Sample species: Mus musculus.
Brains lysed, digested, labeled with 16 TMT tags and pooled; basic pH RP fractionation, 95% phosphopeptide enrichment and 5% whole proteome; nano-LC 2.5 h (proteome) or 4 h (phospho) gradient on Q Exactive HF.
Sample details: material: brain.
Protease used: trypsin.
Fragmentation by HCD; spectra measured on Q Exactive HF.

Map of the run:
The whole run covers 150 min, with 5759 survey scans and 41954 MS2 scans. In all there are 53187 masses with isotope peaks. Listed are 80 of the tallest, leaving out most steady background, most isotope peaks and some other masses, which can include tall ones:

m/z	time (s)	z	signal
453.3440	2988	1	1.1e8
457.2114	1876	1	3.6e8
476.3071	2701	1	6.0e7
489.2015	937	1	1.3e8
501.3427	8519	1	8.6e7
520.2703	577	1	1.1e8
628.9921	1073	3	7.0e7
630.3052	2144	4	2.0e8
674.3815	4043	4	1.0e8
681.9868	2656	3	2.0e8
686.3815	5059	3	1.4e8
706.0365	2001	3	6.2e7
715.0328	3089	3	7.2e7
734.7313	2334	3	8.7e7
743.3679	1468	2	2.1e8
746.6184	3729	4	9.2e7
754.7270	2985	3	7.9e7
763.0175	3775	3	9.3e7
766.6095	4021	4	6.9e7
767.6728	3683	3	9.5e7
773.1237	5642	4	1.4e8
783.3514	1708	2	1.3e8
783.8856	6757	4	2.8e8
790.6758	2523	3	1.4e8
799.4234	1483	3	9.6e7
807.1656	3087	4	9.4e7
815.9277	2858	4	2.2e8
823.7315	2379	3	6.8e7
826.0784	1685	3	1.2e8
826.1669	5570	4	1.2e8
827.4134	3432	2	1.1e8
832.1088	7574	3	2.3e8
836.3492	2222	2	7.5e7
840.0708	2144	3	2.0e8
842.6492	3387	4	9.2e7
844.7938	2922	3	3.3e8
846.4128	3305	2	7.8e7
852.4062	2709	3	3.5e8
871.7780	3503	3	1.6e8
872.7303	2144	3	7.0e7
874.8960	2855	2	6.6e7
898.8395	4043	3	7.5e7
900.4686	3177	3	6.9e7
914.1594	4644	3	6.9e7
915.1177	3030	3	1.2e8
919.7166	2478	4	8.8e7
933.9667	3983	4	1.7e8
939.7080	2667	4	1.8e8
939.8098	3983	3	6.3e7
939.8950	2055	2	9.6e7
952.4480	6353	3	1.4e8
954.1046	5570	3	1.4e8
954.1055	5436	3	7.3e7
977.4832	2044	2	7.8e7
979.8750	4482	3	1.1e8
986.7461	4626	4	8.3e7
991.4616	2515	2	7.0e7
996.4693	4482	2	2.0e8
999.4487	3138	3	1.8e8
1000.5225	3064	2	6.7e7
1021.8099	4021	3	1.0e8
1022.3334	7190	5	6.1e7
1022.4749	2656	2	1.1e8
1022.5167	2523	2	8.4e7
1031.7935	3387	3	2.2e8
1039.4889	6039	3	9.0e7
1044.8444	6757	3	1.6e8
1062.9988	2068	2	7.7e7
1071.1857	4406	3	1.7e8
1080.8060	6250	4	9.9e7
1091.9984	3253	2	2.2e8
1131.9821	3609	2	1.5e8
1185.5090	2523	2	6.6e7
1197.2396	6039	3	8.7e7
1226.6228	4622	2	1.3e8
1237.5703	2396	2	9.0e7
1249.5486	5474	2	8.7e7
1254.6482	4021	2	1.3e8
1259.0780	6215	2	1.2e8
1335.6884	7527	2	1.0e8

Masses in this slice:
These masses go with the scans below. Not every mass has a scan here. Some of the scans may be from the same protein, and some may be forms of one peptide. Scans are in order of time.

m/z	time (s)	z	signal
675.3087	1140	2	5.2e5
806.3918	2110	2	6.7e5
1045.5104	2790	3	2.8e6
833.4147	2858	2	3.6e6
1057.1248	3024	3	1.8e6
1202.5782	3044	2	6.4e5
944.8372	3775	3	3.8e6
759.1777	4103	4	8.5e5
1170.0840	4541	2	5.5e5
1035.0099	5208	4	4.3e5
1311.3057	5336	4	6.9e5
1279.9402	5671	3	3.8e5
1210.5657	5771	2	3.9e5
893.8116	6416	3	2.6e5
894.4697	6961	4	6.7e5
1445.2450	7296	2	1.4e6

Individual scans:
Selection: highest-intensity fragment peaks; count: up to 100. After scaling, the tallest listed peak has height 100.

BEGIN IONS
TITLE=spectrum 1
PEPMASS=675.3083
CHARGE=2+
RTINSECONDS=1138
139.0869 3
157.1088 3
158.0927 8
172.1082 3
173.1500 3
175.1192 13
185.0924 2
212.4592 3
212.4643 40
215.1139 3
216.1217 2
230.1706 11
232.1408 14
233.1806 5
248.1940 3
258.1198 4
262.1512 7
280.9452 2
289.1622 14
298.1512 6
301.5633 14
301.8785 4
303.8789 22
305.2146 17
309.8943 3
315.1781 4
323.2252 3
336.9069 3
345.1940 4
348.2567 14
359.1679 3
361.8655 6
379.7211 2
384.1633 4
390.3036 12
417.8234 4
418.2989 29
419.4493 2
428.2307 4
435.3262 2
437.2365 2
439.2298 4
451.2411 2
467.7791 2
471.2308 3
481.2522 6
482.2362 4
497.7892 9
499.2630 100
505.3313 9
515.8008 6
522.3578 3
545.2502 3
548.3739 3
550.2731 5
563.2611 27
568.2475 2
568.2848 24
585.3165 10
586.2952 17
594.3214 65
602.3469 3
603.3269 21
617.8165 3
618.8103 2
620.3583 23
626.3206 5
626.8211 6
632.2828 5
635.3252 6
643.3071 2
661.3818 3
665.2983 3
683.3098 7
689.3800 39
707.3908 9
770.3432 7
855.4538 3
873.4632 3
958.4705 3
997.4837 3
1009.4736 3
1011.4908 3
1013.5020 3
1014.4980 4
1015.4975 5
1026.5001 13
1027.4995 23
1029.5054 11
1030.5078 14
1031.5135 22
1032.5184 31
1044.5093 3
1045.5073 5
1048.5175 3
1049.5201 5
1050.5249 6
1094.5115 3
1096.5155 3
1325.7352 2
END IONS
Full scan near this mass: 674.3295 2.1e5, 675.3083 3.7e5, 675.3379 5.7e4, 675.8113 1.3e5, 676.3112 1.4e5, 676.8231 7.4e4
Fragment matches: y1-H2O = 157.1088 | y1-NH3 = 158.0927 | y1 = 175.1192 | y2-NH3 = 215.1139 | y2 = 232.1408 | cleaved tag = 305.2146 | y3-CH4SO = 315.1781 | a1 = 390.3036 | b1 = 418.2989 | y5-CH4SO = 499.2630 | b2 = 505.3313 | y5-H2O = 545.2502 | y5 = 563.2611 | b3-H2O = 602.3469 | b3 = 620.3583 | precursor-H3PO4++ = 626.3206 | precursor-H3PO4++ M+1 = 626.8211 | y6-H3PO4 = 632.2828 | precursor-CH4SO++ = 643.3071 | b4-H3PO4 = 689.3800 | b6-H3PO4 = 873.4632
Call: (+304.21)-LSDS(+79.97)PSM(+15.99)GR
Match probability: 0.98

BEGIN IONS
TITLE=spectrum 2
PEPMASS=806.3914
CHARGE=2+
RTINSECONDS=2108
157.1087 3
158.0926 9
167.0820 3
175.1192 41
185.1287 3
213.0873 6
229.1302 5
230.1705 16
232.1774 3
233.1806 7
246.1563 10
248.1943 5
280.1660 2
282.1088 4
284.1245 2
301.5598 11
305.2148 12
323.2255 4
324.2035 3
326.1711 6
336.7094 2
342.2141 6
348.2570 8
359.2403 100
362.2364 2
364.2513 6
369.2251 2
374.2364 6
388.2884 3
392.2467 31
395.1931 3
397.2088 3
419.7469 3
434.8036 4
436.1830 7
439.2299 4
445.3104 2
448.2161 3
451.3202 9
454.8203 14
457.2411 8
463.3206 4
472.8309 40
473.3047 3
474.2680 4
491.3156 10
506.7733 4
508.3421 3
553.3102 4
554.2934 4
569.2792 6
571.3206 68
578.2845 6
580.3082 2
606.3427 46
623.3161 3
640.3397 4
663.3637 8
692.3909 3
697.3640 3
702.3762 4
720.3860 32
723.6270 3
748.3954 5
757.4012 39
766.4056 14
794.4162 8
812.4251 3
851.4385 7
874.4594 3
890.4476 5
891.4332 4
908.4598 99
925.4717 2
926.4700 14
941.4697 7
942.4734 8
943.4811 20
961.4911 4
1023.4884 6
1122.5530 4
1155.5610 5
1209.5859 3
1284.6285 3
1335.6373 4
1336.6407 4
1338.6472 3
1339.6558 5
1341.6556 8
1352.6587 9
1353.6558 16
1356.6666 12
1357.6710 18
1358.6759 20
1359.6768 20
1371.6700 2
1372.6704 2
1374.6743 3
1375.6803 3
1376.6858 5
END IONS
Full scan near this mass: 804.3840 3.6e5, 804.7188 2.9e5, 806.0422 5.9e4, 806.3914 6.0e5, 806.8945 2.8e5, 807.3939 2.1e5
Fragment matches: y1-H2O = 157.1087 | y1-NH3 = 158.0926 | y1 = 175.1192 | internal LA = 185.1287 | internal PD = 213.0873 | y2-NH3 = 229.1302 | y2 = 246.1563 | cleaved tag = 305.2148 | internal PDL = 326.1711 | y3-NH3 = 342.2141 | y3 = 359.2403 | internal PDLA = 397.2088 | y4-NH3 = 457.2411 | b2-H3PO4 = 473.3047 | y4 = 474.2680 | y5-H2O = 553.3102 | y5-NH3 = 554.2934 | y5 = 571.3206 | y6-H2O = 640.3397 | y7-H2O = 697.3640 | b5-H3PO4 = 702.3762 | precursor-H3PO4++ = 757.4012 | y8-H2O = 794.4162 | y8 = 812.4251 | y9-H2O = 851.4385 | y10-H2O = 908.4598 | y10 = 926.4700 | b8-H3PO4 = 943.4811 | y11-H2O = 1023.4884 | y12-H2O = 1122.5530 | b10-H3PO4 = 1155.5610
Call: (+304.21)-S(+79.97)VN(+0.98)GGPGSPDLAR
Match probability: 0.90

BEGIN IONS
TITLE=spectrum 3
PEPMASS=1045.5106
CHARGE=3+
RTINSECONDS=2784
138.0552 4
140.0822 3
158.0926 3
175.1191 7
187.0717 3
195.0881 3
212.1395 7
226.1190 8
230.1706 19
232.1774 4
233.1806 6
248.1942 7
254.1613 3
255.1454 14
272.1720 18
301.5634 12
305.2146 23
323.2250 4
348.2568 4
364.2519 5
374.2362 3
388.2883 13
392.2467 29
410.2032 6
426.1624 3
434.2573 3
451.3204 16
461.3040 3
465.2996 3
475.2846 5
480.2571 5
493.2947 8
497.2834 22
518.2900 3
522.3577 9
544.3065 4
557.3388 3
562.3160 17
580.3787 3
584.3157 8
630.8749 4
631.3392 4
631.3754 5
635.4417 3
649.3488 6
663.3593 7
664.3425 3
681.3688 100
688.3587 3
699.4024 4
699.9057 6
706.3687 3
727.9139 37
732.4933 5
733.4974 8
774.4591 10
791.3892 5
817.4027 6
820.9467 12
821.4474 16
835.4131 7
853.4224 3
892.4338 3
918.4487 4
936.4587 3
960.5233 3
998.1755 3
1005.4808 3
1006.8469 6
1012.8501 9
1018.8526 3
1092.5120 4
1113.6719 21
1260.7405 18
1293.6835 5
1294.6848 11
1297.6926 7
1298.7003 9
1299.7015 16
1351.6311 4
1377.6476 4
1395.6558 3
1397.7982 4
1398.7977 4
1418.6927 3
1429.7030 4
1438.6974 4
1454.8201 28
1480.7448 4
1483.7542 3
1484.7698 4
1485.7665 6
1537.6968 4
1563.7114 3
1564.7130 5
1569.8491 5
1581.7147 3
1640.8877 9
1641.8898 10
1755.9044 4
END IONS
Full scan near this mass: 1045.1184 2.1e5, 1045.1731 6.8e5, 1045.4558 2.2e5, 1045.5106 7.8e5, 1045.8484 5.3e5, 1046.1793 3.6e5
Fragment matches: y1-NH3 = 158.0926 | y1 = 175.1191 | internal GE = 187.0717 | internal GH = 195.0881 | internal PQ = 226.1190 | y2-H2O = 254.1613 | y2-NH3 = 255.1454 | y2 = 272.1720 | cleaved tag = 305.2146 | a1 = 364.2519 | b1 = 392.2467 | internal PSPQ = 410.2032 | a2 = 465.2996 | b2-H2O = 475.2846 | y4-NH3 = 480.2571 | b2 = 493.2947 | y4 = 497.2834 | y7++ = 557.3388 | b3-H2O = 562.3160 | internal FK(+304.21) = 580.3787 | y5 = 584.3157 | y8++ = 630.8749 | y8++ M+1 = 631.3754 | b4-H2O = 649.3488 | y6-H2O = 663.3593 | y6-NH3 = 664.3425 | y6 = 681.3688 | y9++ = 699.4024 | y9++ M+1 = 699.9057 | b5-H2O = 706.3687 | y10++ = 727.9139 | internal GHFK(+304.21) = 774.4591 | y12++ = 820.9467 | y12++ M+1 = 821.4474 | b6-H2O = 835.4131 | b6 = 853.4224 | b7-H3PO4 = 936.4587 | y7 = 1113.6719 | y8 = 1260.7405 | b12-H3PO4 = 1395.6558 | y9 = 1397.7982 | y9 M+1 = 1398.7977 | y10 = 1454.8201 | y11 = 1569.8491 | b14-H3PO4 = 1581.7147 | y12 = 1640.8877 | y12 M+1 = 1641.8898 | y13 = 1755.9044
Call: (+304.21)-STSSGET(+79.97)SSGLDADGHFK(+304.21)PSPQPR isolated at M+1
Match probability: 0.30
Also possible: (+304.21)-STS(+79.97)SGETSSGLDADGHFK(+304.21)PSPQPR isolated at M+1 0.30; (+304.21)-STSSGETS(+79.97)SGLDADGHFK(+304.21)PSPQPR isolated at M+1 0.15; (+304.21)-STSS(+79.97)GETSSGLDADGHFK(+304.21)PSPQPR isolated at M+1 0.10; something unlisted 0.15

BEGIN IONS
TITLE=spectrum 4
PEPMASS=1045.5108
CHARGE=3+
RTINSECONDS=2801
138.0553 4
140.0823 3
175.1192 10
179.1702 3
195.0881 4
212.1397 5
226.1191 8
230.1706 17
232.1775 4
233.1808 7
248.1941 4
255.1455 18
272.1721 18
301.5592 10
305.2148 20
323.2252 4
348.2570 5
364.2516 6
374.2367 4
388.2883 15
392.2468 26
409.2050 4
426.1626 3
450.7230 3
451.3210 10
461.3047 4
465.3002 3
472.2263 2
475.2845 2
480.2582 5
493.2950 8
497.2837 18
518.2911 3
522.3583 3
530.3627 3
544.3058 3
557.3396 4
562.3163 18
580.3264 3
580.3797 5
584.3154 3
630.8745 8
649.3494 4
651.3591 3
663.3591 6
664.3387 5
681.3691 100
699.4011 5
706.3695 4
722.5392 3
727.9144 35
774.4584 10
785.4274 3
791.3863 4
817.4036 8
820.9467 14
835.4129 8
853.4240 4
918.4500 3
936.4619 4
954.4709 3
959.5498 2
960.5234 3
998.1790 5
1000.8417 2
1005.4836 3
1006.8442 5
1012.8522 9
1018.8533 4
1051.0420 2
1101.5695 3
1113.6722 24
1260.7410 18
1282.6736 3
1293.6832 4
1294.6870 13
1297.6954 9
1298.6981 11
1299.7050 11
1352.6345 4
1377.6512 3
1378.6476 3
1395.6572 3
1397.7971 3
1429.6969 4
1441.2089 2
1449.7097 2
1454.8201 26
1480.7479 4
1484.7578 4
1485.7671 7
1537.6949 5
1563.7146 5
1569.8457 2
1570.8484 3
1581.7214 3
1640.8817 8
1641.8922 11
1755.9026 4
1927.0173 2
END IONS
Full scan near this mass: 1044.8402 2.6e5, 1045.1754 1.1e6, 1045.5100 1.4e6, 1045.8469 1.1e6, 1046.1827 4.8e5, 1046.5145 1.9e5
Fragment matches: y1 = 175.1192 | internal GH = 195.0881 | internal PQ = 226.1191 | y2-NH3 = 255.1455 | y2 = 272.1721 | cleaved tag = 305.2148 | a1 = 364.2516 | b1 = 392.2468 | a2 = 465.3002 | b2-H2O = 475.2845 | y4-NH3 = 480.2582 | b2 = 493.2950 | y4 = 497.2837 | internal K(+304.21)P = 530.3627 | y7++ = 557.3396 | b3-H2O = 562.3163 | b3 = 580.3264 | internal FK(+304.21) = 580.3797 | y5 = 584.3154 | y8++ = 630.8745 | b4-H2O = 649.3494 | y6-H2O = 663.3591 | y6-NH3 = 664.3387 | y6 = 681.3691 | y9++ = 699.4011 | b5-H2O = 706.3695 | y10++ = 727.9144 | internal GHFK(+304.21) = 774.4584 | y11++ = 785.4274 | y12++ = 820.9467 | b6-H2O = 835.4129 | b6 = 853.4240 | b7-H2O = 936.4619 | b7 = 954.4709 | y7 = 1113.6722 | y8 = 1260.7410 | b12-H3PO4 = 1395.6572 | y9 = 1397.7971 | y10 = 1454.8201 | y11 = 1569.8457 | y11 M+1 = 1570.8484 | b14-H3PO4 = 1581.7214 | y12 = 1640.8817 | y12 M+1 = 1641.8922 | y13 = 1755.9026
Call: (+304.21)-STSSGETS(+79.97)SGLDADGHFK(+304.21)PSPQPR isolated at M+1
Match probability: 0.50
Also possible: (+304.21)-STSSGETSS(+79.97)GLDADGHFK(+304.21)PSPQPR isolated at M+1 0.40; (+304.21)-STSSGET(+79.97)SSGLDADGHFK(+304.21)PSPQPR isolated at M+1 0.05

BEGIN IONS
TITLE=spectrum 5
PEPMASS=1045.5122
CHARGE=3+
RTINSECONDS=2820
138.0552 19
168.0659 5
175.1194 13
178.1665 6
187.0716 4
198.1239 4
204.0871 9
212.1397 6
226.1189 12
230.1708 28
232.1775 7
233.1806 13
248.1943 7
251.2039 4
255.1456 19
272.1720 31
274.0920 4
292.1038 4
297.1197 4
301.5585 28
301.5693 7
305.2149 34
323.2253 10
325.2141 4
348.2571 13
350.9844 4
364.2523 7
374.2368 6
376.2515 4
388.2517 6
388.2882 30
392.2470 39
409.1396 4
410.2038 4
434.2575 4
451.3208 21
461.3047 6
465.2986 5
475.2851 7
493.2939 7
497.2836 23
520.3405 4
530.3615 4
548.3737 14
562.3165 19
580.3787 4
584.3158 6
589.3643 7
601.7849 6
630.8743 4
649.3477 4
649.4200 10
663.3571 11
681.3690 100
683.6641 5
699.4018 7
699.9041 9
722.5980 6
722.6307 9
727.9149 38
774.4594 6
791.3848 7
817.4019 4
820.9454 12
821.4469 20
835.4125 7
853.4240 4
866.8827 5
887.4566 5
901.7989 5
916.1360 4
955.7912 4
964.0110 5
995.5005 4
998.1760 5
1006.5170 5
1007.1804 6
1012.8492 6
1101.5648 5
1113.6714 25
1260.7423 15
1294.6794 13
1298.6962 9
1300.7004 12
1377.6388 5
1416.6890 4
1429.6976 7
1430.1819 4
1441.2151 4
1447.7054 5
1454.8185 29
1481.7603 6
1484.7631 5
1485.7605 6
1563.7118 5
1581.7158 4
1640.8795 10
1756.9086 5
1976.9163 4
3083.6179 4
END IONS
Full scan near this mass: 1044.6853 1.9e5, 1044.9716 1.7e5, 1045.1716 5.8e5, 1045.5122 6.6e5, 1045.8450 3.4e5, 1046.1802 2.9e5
Fragment matches: y1 = 175.1194 | internal GE = 187.0716 | internal PQ-CO = 198.1239 | internal PQ = 226.1189 | y2-NH3 = 255.1456 | y2 = 272.1720 | cleaved tag = 305.2149 | a1 = 364.2523 | b1 = 392.2470 | internal PSPQ = 410.2038 | a2 = 465.2986 | b2-H2O = 475.2851 | b2 = 493.2939 | y4 = 497.2836 | internal K(+304.21)P = 530.3615 | b3-H2O = 562.3165 | internal FK(+304.21) = 580.3787 | y5 = 584.3158 | y8++ = 630.8743 | b4-H2O = 649.3477 | y6-H2O = 663.3571 | y6 = 681.3690 | y9++ = 699.4018 | y9++ M+1 = 699.9041 | y10++ = 727.9149 | internal GHFK(+304.21) = 774.4594 | y12++ = 820.9454 | y12++ M+1 = 821.4469 | b6-H2O = 835.4125 | b6 = 853.4240 | y7 = 1113.6714 | y8 = 1260.7423 | y10 = 1454.8185 | b14-H3PO4 = 1581.7158 | y12 = 1640.8795
Call: (+304.21)-STSSGET(+79.97)SSGLDADGHFK(+304.21)PSPQPR isolated at M+1
Match probability: 0.35
Also possible: (+304.21)-STSSGETS(+79.97)SGLDADGHFK(+304.21)PSPQPR isolated at M+1 0.30; (+304.21)-STS(+79.97)SGETSSGLDADGHFK(+304.21)PSPQPR isolated at M+1 0.15; (+304.21)-STSSGETSS(+79.97)GLDADGHFK(+304.21)PSPQPR isolated at M+1 0.10

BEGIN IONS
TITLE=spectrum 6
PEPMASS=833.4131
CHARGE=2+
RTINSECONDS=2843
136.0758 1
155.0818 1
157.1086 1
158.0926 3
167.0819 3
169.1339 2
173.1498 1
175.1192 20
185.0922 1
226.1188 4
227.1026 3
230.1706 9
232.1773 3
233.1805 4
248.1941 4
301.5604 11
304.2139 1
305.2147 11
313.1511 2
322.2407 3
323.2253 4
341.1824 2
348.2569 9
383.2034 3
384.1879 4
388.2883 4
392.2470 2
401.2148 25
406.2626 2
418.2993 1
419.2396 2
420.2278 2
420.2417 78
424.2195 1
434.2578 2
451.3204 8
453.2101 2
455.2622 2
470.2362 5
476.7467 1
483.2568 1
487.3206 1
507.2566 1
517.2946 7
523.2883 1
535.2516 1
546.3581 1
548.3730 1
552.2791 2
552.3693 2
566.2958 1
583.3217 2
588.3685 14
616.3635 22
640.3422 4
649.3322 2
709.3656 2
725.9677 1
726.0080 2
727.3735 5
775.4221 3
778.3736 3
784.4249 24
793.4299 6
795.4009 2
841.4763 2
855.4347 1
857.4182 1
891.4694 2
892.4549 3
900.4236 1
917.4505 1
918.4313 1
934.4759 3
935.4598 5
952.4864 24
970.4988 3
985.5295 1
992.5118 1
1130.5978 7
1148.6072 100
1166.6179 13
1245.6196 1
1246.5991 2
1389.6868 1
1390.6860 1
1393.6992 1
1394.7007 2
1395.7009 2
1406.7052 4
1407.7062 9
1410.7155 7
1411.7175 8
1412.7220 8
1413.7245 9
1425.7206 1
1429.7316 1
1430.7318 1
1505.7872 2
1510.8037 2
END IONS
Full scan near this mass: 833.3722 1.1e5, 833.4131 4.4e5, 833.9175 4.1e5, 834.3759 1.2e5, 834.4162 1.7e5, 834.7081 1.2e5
Fragment matches: y1-H2O = 157.1086 | y1-NH3 = 158.0926 | y1 = 175.1192 | internal PQ = 226.1188 | internal PE = 227.1026 | cleaved tag = 305.2147 | internal PQS = 313.1511 | y3-H2O = 383.2034 | y3-NH3 = 384.1879 | a1 = 392.2470 | y3 = 401.2148 | b1 = 420.2417 | y4-H3PO4 = 470.2362 | y9-H3PO4++ = 476.7467 | internal PQSGL = 483.2568 | b2 = 517.2946 | internal PVPQSG = 566.2958 | y5-H3PO4 = 583.3217 | a3 = 588.3685 | b3 = 616.3635 | y6-H3PO4 = 640.3422 | y7-H3PO4 = 727.3735 | precursor-H3PO4++ = 784.4249 | b5 = 841.4763 | y8-H3PO4 = 855.4347 | y9-H3PO4 = 952.4864 | b7 = 985.5295 | y11-H3PO4 = 1148.6072
Call: (+304.21)-DPVPQSGLS(+79.97)PER
Match probability: 0.99

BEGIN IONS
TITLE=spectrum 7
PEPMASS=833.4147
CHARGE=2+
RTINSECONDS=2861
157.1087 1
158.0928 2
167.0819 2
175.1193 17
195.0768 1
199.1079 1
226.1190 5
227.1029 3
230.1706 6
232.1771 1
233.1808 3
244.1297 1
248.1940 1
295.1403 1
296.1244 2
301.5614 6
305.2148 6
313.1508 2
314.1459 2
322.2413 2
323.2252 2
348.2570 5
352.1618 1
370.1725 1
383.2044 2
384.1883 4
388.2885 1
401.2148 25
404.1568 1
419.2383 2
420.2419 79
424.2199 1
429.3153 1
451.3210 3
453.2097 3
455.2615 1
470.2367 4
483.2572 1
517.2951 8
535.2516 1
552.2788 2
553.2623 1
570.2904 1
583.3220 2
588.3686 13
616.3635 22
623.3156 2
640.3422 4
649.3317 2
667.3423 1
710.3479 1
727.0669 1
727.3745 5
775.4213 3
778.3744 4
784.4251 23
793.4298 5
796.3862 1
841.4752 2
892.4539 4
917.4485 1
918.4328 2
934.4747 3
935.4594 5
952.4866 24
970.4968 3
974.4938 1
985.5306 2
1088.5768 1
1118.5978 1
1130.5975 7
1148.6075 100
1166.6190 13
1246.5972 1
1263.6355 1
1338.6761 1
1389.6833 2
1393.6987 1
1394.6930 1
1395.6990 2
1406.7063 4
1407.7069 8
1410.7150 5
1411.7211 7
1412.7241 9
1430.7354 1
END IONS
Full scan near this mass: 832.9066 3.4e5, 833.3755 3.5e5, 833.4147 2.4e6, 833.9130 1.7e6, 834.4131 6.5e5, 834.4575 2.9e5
Same precursor as scan 6 and at about the same time. Recurring here: scan 6's b1, b2, b3, b5, b7, y1 and y3.
Fragment matches: y1-H2O = 157.1087 | y1-NH3 = 158.0928 | y1 = 175.1193 | internal PE-CO = 199.1079 | internal PQ = 226.1190 | internal PE = 227.1029 | internal PQS-H2O = 295.1403 | cleaved tag = 305.2148 | internal PQS = 313.1508 | internal PQSG = 370.1725 | y3-H2O = 383.2044 | y3-NH3 = 384.1883 | y3 = 401.2148 | b1 = 420.2419 | y4-H3PO4 = 470.2367 | internal PQSGL = 483.2572 | b2 = 517.2951 | y5-H3PO4 = 583.3220 | a3 = 588.3686 | b3 = 616.3635 | y6-H3PO4 = 640.3422 | y7-H3PO4 = 727.3745 | precursor-H3PO4++ = 784.4251 | b5 = 841.4752 | y9-H3PO4 = 952.4866 | b7 = 985.5306 | y11-H3PO4 = 1148.6075
Call: (+304.21)-DPVPQSGLS(+79.97)PER
Match probability: 0.99

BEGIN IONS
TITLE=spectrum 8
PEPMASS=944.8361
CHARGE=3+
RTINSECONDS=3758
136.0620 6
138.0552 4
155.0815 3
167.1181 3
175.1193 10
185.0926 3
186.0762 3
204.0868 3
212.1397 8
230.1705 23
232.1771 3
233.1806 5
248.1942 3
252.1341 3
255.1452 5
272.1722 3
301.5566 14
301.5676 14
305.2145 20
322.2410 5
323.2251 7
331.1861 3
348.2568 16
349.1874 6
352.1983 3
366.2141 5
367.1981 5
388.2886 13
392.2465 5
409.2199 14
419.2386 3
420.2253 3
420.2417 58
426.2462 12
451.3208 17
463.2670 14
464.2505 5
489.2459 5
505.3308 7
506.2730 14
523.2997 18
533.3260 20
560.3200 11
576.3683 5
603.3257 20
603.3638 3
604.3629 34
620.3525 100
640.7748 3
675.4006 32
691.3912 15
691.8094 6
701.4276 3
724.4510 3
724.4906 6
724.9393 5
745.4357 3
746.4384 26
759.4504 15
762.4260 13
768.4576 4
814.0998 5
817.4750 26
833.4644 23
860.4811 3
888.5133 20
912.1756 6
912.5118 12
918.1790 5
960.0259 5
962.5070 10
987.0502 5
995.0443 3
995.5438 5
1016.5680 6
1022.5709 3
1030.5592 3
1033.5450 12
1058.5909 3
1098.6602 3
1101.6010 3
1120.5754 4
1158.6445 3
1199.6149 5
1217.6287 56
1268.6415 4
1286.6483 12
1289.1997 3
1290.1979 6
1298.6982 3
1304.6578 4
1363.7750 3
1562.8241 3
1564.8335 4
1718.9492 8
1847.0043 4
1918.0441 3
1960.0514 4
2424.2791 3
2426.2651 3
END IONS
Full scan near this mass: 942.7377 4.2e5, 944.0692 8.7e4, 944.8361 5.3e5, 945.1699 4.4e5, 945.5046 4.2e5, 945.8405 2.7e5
Fragment matches: internal PG = 155.0815 | y1 = 175.1193 | internal PS = 185.0926 | internal PPG = 252.1341 | y2-NH3 = 255.1452 | y2 = 272.1722 | cleaved tag = 305.2145 | internal PPPG = 349.1874 | a1 = 392.2465 | y4-NH3 = 409.2199 | b1 = 420.2417 | y4 = 426.2462 | a2 = 505.3308 | y5-NH3 = 506.2730 | y5 = 523.2997 | b2 = 533.3260 | a3 = 576.3683 | y6-NH3 = 603.3257 | b3 = 604.3629 | y6 = 620.3525 | b4 = 675.4006 | y7 = 691.3912 | b9++ = 724.9393 | b5 = 746.4384 | b10-H3PO4++ = 759.4504 | y8 = 762.4260 | b6 = 817.4750 | y9 = 833.4644 | b7 = 888.5133 | precursor-H3PO4+++ = 912.1756 | precursor-H3PO4+++ M+1 = 912.5118 | y10 = 962.5070 | b15-H3PO4++ = 987.0502 | y18-H3PO4++ = 995.0443 | y18-H3PO4++ M+1 = 995.5438 | b8 = 1016.5680 | b16-H3PO4++ = 1022.5709 | y19-H3PO4++ = 1030.5592 | y11 = 1033.5450 | y21-H3PO4++ = 1101.6010 | y12 = 1120.5754 | y13-H2O = 1199.6149 | y13 = 1217.6287 | y14-H3PO4 = 1286.6483 | y15-H3PO4 = 1718.9492 | y16-H3PO4 = 1847.0043 | y17-H3PO4 = 1918.0441
Call: (+304.21)-DLAAAAAQK(+304.21)S(+79.97)PSAEAAAPPPGPR
Match probability: 0.99

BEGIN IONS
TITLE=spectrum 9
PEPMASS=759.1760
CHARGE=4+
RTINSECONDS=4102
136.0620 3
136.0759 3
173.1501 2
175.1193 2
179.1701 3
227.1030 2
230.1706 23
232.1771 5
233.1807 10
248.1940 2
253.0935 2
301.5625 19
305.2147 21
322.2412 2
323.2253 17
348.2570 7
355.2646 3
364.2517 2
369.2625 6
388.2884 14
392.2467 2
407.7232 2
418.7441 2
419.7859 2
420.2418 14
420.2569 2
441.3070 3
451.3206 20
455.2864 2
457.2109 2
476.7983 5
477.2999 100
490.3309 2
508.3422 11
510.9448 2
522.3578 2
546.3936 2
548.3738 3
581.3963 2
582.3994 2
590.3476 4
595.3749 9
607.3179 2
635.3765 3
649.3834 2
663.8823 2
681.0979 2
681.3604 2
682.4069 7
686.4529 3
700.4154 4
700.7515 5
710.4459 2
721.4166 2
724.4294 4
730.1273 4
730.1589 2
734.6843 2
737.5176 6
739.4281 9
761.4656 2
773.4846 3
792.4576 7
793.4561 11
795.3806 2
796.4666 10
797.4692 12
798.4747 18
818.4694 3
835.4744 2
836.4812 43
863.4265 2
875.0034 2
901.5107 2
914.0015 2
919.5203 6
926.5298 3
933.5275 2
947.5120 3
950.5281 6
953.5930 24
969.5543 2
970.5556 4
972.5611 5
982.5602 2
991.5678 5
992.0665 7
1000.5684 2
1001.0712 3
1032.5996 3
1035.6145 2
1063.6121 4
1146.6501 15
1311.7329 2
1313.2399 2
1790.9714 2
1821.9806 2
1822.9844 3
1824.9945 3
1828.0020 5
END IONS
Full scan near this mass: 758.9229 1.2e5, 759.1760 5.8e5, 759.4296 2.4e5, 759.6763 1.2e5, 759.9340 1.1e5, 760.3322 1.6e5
Fragment matches: internal PE = 227.1030 | cleaved tag = 305.2147 | b1++ = 369.2625 | y6++ = 418.7441 | b2++ = 419.7859 | y1 = 451.3206 | b3++ = 477.2999 | y2-H2O = 490.3309 | y2 = 508.3422 | internal K(+304.21)L = 546.3936 | b5++ = 590.3476 | y3 = 595.3749 | b6++ = 663.8823 | y4 = 682.4069 | y5-H2O = 721.4166 | internal FSGK(+304.21) = 724.4294 | b1 = 737.5176 | y5 = 739.4281 | y10-H3PO4++ = 761.4656 | y6-H2O = 818.4694 | y6 = 836.4812 | y7-H3PO4 = 919.5203 | internal PEFSGK(+304.21) = 950.5281 | b3 = 953.5930 | y14-H3PO4++ = 991.5678 | y14-H3PO4++ M+1 = 992.0665 | y8-H3PO4 = 1032.5996
Call: (+304.21)-K(+304.21)TDPEFSGK(+304.21)LT(+79.97)PGSSGK(+304.21) isolated at M+1
Match probability: 0.98

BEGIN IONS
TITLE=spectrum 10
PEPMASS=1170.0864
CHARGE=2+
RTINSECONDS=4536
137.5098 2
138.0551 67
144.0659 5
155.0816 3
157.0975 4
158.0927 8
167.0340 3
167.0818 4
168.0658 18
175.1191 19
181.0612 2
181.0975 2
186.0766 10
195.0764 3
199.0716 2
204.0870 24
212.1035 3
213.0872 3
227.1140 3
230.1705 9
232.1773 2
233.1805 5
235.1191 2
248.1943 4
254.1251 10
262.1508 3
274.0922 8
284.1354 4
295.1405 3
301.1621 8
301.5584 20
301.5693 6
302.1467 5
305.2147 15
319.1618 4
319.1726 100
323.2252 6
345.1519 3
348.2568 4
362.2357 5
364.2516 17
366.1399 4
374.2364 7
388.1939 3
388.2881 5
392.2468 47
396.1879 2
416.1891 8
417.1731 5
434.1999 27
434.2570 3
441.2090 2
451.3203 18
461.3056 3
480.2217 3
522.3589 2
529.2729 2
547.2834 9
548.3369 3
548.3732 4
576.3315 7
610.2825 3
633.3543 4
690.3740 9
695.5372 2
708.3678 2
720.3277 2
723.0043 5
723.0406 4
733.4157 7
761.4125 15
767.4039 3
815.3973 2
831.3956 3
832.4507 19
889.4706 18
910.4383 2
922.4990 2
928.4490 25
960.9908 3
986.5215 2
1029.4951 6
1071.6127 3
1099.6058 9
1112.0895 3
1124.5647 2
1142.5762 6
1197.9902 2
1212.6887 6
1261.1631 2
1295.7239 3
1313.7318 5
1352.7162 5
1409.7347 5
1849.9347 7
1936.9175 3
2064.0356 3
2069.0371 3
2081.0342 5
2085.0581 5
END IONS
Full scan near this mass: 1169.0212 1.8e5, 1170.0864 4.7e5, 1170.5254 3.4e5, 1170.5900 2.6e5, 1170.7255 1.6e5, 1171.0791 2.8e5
Fragment matches: internal GP = 155.0816 | y1-NH3 = 158.0927 | y1 = 175.1191 | y2 = 262.1508 | y3-H2O = 301.1621 | y3-NH3 = 302.1467 | cleaved tag = 305.2147 | y3 = 319.1726 | a1 = 364.2516 | b1 = 392.2468 | y4-H2O = 416.1891 | y4-NH3 = 417.1731 | y4 = 434.1999 | internal PSGGAA = 441.2090 | a2 = 461.3056 | y5-H2O = 529.2729 | y5 = 547.2834 | a3 = 548.3369 | b3 = 576.3315 | b4 = 633.3543 | b5 = 690.3740 | a6 = 733.4157 | b6 = 761.4125 | y8-H3PO4 = 831.3956 | b7 = 832.4507 | b8 = 889.4706 | y9-H3PO4 = 928.4490 | b9 = 986.5215 | y10-H3PO4 = 1029.4951 | a10 = 1071.6127 | b10 = 1099.6058 | y11-H3PO4 = 1142.5762 | b11 = 1212.6887 | b12-H2O = 1295.7239 | b12 = 1313.7318 | y13-H3PO4 = 1352.7162 | y14-H3PO4 = 1409.7347 | y20-H3PO4 = 1849.9347
Call: (+304.21)-SPSGGAAGPLLTPS(+79.97)QSLDGSR
Match probability: 0.55
Also possible: (+304.21)-SPSGGAAGPLLTPSQS(+79.97)LDGSR 0.40

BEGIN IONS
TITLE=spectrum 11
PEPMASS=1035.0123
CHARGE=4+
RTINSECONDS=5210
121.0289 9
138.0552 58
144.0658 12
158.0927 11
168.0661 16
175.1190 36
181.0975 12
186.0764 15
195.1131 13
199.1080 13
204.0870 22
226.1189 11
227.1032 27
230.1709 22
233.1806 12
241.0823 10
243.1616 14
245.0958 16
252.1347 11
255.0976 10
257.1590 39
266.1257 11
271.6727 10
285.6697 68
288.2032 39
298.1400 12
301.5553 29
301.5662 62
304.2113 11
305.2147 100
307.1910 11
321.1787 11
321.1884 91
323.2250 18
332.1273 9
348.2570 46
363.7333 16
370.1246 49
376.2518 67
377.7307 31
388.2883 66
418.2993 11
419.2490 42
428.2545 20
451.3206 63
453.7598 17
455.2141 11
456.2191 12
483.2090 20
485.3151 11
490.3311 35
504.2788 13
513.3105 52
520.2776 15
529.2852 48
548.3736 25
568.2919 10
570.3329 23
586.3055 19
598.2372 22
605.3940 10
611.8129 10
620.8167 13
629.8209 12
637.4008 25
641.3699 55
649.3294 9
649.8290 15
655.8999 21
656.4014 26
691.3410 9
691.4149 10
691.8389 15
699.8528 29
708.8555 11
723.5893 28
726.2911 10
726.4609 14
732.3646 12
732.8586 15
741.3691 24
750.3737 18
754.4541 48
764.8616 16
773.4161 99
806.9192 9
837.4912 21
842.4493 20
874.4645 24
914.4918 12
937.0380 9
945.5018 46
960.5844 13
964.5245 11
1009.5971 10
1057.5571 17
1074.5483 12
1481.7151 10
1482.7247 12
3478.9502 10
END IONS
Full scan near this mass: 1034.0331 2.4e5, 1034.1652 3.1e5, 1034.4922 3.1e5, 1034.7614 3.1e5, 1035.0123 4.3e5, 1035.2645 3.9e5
Fragment matches: y1-NH3 = 158.0927 | y1 = 175.1190 | internal TP-H2O = 181.0975 | internal TP = 199.1080 | internal PE = 227.1032 | internal PM(+15.99) = 245.0958 | b2++ = 257.1590 | internal HGA = 266.1257 | b3++ = 285.6697 | y2 = 288.2032 | cleaved tag = 305.2147 | b4++ = 321.1884 | internal PM(+15.99)S = 332.1273 | a1 = 348.2570 | b1 = 376.2518 | b5++ = 377.7307 | b6-H2O++ = 419.2490 | b6++ = 428.2545 | a2 = 485.3151 | internal GK(+304.21) = 490.3311 | y4 = 504.2788 | b2 = 513.3105 | b8-H2O++ = 520.2776 | b8++ = 529.2852 | b3 = 570.3329 | b9++ = 586.3055 | b10-H3PO4++ = 620.8167 | internal FGK(+304.21) = 637.4008 | b4 = 641.3699 | b11-H3PO4++ = 649.3294 | b11-H3PO4++ M+1 = 649.8290 | b12-H3PO4++ = 699.8528 | a5 = 726.4609 | b13-H3PO4++ = 750.3737 | b5 = 754.4541 | y7 = 773.4161 | b14-H3PO4++ = 806.9192 | b6-H2O = 837.4912 | y8 = 874.4645 | y9 = 945.5018 | b8 = 1057.5571 | y10 = 1074.5483
Call: (+304.21)-AHGALTSDNS(+79.97)GTTLFGK(+304.21)PEPM(+15.99)SSAEATPTASEIR isolated at M+1
Match probability: 0.70
Also possible: (+304.21)-AHGALTSDNSGT(+79.97)TLFGK(+304.21)PEPM(+15.99)SSAEATPTASEIR isolated at M+1 0.15; (+304.21)-AHGALTSDNSGTT(+79.97)LFGK(+304.21)PEPM(+15.99)SSAEATPTASEIR isolated at M+1 0.15

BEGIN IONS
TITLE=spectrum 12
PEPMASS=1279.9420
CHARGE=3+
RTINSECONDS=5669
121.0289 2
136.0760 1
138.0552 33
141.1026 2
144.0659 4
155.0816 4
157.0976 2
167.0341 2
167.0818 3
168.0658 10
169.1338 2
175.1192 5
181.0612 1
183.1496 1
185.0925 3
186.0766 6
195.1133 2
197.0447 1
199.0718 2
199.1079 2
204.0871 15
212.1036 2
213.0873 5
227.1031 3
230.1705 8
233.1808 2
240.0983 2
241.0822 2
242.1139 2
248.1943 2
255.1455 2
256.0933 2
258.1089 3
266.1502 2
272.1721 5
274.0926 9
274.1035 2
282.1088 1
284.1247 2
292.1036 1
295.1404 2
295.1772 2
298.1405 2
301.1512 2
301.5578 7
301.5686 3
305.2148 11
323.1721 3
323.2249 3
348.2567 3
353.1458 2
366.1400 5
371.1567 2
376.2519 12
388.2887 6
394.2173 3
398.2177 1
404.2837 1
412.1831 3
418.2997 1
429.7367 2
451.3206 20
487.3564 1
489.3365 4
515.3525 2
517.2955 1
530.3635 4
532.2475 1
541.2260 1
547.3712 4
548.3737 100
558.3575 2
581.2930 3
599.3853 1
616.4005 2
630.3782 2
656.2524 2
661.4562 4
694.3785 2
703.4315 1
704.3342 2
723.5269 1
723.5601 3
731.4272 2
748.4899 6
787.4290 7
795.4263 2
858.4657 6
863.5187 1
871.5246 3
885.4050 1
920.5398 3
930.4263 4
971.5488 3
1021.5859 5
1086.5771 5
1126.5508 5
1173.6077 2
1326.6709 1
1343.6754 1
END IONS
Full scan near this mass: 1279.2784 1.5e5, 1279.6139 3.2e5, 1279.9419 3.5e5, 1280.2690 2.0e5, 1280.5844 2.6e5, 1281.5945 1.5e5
Fragment matches: internal PG = 155.0816 | internal SP-CO = 157.0976 | internal SP-H2O = 167.0818 | internal SP = 185.0925 | internal TP = 199.1079 | internal PD = 213.0873 | internal QE-H2O = 240.0983 | internal PGS = 242.1139 | internal GSE-H2O = 256.0933 | internal QE = 258.1089 | internal GSE = 274.1035 | internal PDA = 284.1247 | cleaved tag = 305.2148 | a1 = 348.2567 | internal PGSE = 371.1567 | b1 = 376.2519 | internal PDAQ = 412.1831 | y1 = 451.3206 | b2 = 489.3365 | y2-H2O = 530.3635 | internal PDAQE = 541.2260 | y2 = 548.3737 | b3-H3PO4 = 558.3575 | internal PDAQED = 656.2524 | y3 = 661.4562 | y4 = 748.4899 | b5-H3PO4 = 787.4290 | b6-H3PO4 = 858.4657 | y5 = 863.5187 | b5 = 885.4050 | y6 = 920.5398 | b7-H3PO4 = 971.5488 | y7 = 1021.5859 | b8-H3PO4 = 1086.5771 | b9-H3PO4 = 1173.6077
Call: (+304.21)-AIS(+79.97)NDALDSSTPGSEGSSPDAQEDVTGDSLPK(+304.21) isolated at M+2
Match probability: 0.90

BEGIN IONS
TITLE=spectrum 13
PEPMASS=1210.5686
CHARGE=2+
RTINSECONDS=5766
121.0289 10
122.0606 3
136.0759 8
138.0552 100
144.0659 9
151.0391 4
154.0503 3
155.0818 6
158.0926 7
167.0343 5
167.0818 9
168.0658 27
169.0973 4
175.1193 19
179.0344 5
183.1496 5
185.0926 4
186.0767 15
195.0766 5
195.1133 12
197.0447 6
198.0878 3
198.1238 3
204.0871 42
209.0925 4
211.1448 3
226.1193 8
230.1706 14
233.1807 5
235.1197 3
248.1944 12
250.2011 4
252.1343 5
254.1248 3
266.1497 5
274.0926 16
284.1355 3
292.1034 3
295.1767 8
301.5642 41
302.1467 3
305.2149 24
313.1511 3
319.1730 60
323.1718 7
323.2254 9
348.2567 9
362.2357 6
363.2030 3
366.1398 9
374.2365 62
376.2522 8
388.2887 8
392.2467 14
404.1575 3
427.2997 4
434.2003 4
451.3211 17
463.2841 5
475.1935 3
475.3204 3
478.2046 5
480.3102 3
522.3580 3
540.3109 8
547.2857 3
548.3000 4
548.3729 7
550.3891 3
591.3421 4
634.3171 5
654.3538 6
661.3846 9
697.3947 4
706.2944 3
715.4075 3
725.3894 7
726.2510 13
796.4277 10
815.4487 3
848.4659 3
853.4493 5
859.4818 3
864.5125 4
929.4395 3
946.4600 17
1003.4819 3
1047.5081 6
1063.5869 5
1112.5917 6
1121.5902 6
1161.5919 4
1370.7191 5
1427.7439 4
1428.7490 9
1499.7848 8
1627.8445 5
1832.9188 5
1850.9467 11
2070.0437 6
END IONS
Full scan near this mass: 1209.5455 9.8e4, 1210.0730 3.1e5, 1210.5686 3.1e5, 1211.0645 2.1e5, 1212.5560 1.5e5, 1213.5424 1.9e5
Fragment matches: y1-NH3 = 158.0926 | y1 = 175.1193 | y3-NH3 = 302.1467 | cleaved tag = 305.2149 | y3 = 319.1730 | y4 = 434.2003 | y5 = 547.2857 | y6 = 634.3171 | y9-NH3 = 929.4395 | y9 = 946.4600 | y10 = 1047.5081 | y13 = 1370.7191 | y14 = 1427.7439 | y14 M+1 = 1428.7490
Call: (+304.21)-S(+79.97)PS(+79.97)GGAAGPLLTPSQSLDGSR isolated at M+1
Match probability: 0.90

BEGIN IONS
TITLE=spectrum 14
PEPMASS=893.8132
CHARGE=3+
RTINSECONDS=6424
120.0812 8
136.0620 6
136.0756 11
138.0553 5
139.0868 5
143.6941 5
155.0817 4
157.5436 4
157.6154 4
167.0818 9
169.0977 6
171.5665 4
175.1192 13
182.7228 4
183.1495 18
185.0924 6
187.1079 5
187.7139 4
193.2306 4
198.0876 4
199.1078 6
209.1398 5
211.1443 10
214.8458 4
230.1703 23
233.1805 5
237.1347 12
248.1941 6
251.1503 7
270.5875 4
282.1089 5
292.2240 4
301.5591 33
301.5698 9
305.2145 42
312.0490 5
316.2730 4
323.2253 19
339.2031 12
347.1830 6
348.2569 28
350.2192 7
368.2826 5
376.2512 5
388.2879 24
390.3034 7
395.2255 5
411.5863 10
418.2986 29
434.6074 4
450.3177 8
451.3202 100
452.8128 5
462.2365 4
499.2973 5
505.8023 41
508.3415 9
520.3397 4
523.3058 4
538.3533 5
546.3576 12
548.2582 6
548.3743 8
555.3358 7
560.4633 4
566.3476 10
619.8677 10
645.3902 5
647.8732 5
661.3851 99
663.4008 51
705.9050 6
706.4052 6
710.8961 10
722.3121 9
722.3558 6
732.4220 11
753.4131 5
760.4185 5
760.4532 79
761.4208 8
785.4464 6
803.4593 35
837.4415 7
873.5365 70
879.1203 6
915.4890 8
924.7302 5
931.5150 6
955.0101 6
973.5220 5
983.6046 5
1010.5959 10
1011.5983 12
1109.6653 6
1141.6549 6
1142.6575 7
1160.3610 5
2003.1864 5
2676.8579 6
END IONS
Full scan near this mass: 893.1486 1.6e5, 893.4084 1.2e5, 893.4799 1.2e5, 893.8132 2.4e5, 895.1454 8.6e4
Fragment matches: internal SP-H2O = 167.0818 | internal PL-CO = 183.1495 | internal SP = 185.0924 | internal HV-CO = 209.1398 | internal PL = 211.1443 | internal HV = 237.1347 | internal IH = 251.1503 | cleaved tag = 305.2145 | internal PLQ = 339.2031 | internal VIH = 350.2192 | a1 = 390.3034 | b1 = 418.2986 | y1 = 451.3202 | b6++ = 505.8023 | b2 = 546.3576 | b7++ = 555.3358 | y2 = 566.3476 | y3-H2O = 645.3902 | b9++ = 647.8732 | b3 = 661.3851 | y3 = 663.4008 | b11-H2O++ = 710.8961 | y4-H3PO4 = 732.4220 | b4 = 760.4532 | y5-H3PO4 = 803.4593 | b5 = 873.5365 | y6-H3PO4 = 931.5150 | b6 = 1010.5959 | b6 M+1 = 1011.5983 | b7 = 1109.6653 | y8-H3PO4 = 1141.6549 | y8-H3PO4 M+1 = 1142.6575
Call: (+304.21)-LQDVIHVQGGSPLQAS(+79.97)PDK(+304.21) isolated at M+2
Match probability: 0.98

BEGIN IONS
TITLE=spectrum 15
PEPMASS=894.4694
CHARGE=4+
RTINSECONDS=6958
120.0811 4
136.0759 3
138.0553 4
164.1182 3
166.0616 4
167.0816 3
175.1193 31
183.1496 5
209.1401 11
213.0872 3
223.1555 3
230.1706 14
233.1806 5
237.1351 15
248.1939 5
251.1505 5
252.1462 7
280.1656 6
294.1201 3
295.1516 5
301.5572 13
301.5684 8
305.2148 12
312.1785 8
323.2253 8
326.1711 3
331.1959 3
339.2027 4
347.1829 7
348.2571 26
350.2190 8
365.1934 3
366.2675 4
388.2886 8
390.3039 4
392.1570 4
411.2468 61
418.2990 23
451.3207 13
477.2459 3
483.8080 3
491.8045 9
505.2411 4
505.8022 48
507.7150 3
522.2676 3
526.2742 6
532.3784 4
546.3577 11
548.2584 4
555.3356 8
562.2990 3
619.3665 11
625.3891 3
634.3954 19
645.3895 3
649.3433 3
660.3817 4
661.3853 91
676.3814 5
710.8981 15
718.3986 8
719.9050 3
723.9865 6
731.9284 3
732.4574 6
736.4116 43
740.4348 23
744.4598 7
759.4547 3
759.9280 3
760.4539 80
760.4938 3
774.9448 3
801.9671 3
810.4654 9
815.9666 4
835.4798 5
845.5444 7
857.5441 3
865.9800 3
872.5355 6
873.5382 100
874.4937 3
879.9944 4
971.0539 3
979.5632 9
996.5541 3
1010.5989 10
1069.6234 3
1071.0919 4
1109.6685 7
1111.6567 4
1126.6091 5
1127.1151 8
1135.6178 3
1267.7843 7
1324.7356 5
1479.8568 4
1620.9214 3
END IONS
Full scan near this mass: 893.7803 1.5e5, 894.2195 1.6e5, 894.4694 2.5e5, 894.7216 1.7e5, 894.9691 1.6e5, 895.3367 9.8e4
Fragment matches: y1 = 175.1193 | internal HV-CO = 209.1401 | internal PD = 213.0872 | internal IH-CO = 223.1555 | internal HV = 237.1351 | internal IH = 251.1505 | y2-NH3 = 295.1516 | cleaved tag = 305.2148 | y2 = 312.1785 | internal PLD = 326.1711 | internal PLQ = 339.2027 | internal VIH = 350.2190 | internal HVQ = 365.1934 | a1 = 390.3039 | y3 = 411.2468 | b1 = 418.2990 | b6++ = 505.8022 | y4 = 526.2742 | internal K(+304.21)V = 532.3784 | b2 = 546.3577 | b7++ = 555.3356 | internal PLDVH = 562.2990 | b8++ = 619.3665 | y8-H2O++ = 625.3891 | y8++ = 634.3954 | internal PDK(+304.21) = 645.3895 | b3 = 661.3853 | b10++ = 676.3814 | b11-H3PO4++ = 710.8981 | y6-H2O = 718.3986 | y10-NH3++ = 731.9284 | a4 = 732.4574 | y6 = 736.4116 | y10++ = 740.4348 | internal PDK(+304.21)V = 744.4598 | b4 = 760.4539 | y11-H3PO4++ = 774.9448 | y12-H3PO4++ = 810.4654 | b13-H3PO4++ = 815.9666 | y7 = 835.4798 | a5 = 845.5444 | b5 = 873.5382 | y13-H3PO4++ = 874.4937 | b14-H3PO4++ = 879.9944 | y15-H3PO4++ = 979.5632 | b6 = 1010.5989 | b7 = 1109.6685 | y8 = 1267.7843 | y10 = 1479.8568
Call: (+304.21)-LQDVIHVQGGS(+79.97)PLQAS(+79.97)PDK(+304.21)VPLDVHR isolated at M+1
Match probability: 0.99

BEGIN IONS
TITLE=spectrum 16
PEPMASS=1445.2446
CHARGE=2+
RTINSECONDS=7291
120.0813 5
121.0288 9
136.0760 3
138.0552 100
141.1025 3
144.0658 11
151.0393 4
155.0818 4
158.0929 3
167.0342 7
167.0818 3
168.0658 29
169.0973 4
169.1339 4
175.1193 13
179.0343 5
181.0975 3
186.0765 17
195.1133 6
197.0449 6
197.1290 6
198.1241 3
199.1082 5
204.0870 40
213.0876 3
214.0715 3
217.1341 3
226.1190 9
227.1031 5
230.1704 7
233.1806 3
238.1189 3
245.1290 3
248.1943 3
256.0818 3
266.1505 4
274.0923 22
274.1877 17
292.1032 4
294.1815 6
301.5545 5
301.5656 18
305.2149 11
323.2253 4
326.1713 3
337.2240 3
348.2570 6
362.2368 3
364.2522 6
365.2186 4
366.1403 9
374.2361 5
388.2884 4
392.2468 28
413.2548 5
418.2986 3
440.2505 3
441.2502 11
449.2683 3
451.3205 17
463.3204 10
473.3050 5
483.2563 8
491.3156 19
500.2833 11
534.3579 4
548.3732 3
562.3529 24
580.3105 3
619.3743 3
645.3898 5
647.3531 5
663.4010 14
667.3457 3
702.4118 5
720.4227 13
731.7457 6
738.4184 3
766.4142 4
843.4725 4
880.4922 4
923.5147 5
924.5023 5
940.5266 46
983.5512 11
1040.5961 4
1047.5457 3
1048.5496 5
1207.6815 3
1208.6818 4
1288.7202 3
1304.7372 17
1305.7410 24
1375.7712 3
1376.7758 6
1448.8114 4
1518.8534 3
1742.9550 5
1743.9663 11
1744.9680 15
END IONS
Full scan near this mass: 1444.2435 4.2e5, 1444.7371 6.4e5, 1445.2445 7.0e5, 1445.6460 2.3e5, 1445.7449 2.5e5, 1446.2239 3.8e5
Fragment matches: Imm-F = 120.0813 | y1-NH3 = 158.0929 | y1 = 175.1193 | internal APP = 266.1505 | y2 = 274.1877 | internal VPP = 294.1815 | cleaved tag = 305.2149 | internal PEV = 326.1713 | a1 = 364.2522 | internal PPAV = 365.2186 | b1 = 392.2468 | internal PPVF = 441.2502 | a2 = 463.3204 | b2-H2O = 473.3050 | y4-NH3 = 483.2563 | b2 = 491.3156 | y4 = 500.2833 | a3 = 534.3579 | b3 = 562.3529 | b4-H2O = 645.3898 | y5 = 647.3531 | b4 = 663.4010 | internal PPVFPE = 667.3457 | b5-H2O = 702.4118 | b5 = 720.4227 | y7 = 843.4725 | y8 = 940.5266 | b8-H3PO4 = 1047.5457 | b8-H3PO4 M+1 = 1048.5496 | y11 = 1207.6815 | y11 M+1 = 1208.6818 | y12 = 1304.7372 | y12 M+1 = 1305.7410 | y13 = 1375.7712 | y13 M+1 = 1376.7758 | y17 = 1742.9550 | y17 M+1 = 1743.9663 | y17 M+2 = 1744.9680
Call: (+304.21)-SVATGPM(+15.99)T(+79.97)PQAAAPPAVPPVFPEVR isolated at M+2
Match probability: 0.99

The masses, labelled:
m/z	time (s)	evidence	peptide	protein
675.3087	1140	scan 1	(+304.21)-LSDS(+79.97)PSM(+15.99)GR	Pcdh7
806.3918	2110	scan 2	(+304.21)-S(+79.97)VN(+0.98)GGPGSPDLAR	Pcdh7
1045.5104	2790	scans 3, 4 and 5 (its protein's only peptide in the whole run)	(+304.21)-STSSGETS(+79.97)SGLDADGHFK(+304.21)PSPQPR isolated at M+1 (site uncertain)	Map9 (rests on one peptide)
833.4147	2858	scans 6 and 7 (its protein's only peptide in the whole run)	(+304.21)-DPVPQSGLS(+79.97)PER	Slc30a3 (rests on one peptide)
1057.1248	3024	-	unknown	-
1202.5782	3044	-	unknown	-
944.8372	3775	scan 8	(+304.21)-DLAAAAAQK(+304.21)S(+79.97)PSAEAAAPPPGPR	Gprin1
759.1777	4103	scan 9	(+304.21)-K(+304.21)TDPEFSGK(+304.21)LT(+79.97)PGSSGK(+304.21) isolated at M+1	Gprin1
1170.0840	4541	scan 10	(+304.21)-SPSGGAAGPLLTPS(+79.97)QSLDGSR (site uncertain)	Kctd12
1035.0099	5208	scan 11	(+304.21)-AHGALTSDNS(+79.97)GTTLFGK(+304.21)PEPM(+15.99)SSAEATPTASEIR isolated at M+1 (site uncertain)	Gprin1
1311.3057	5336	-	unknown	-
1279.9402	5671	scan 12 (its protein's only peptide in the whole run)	(+304.21)-AIS(+79.97)NDALDSSTPGSEGSSPDAQEDVTGDSLPK(+304.21) isolated at M+2	Map9 (rests on one peptide)
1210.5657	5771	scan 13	(+304.21)-S(+79.97)PS(+79.97)GGAAGPLLTPSQSLDGSR isolated at M+1	Kctd12
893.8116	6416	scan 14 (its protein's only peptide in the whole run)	(+304.21)-LQDVIHVQGGSPLQAS(+79.97)PDK(+304.21) isolated at M+2	Prkg2 (rests on one peptide)
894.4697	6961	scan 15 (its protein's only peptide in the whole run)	(+304.21)-LQDVIHVQGGS(+79.97)PLQAS(+79.97)PDK(+304.21)VPLDVHR isolated at M+1	Prkg2 (rests on one peptide)
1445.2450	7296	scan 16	(+304.21)-SVATGPM(+15.99)T(+79.97)PQAAAPPAVPPVFPEVR isolated at M+2	Gprin1

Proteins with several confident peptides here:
- Scans 1 and 2: 2 peptides of Protocadherin 7 (Pcdh7, A0A0A6YY83). These scans cover residues 971-979 and 982-994 of its 1255 residues.
- Scans 3, 4, 5 and 12: 2 peptides of Microtubule-associated protein 9 (Map9, Q3TRR0). These scans cover residues 100-131 and 158-181 of its 646 residues.
- Scans 8, 9, 11 and 16: 4 peptides of G protein-regulated inducer of neurite outgrowth 1 (Gprin1, Q3UNH4). These scans cover residues 65-98, 246-262, 682-704 and 788-812 of its 932 residues.
- Scans 14 and 15: 2 peptides of cGMP-dependent protein kinase 2 (Prkg2, Q61410). These scans cover residues 82-107 of its 762 residues.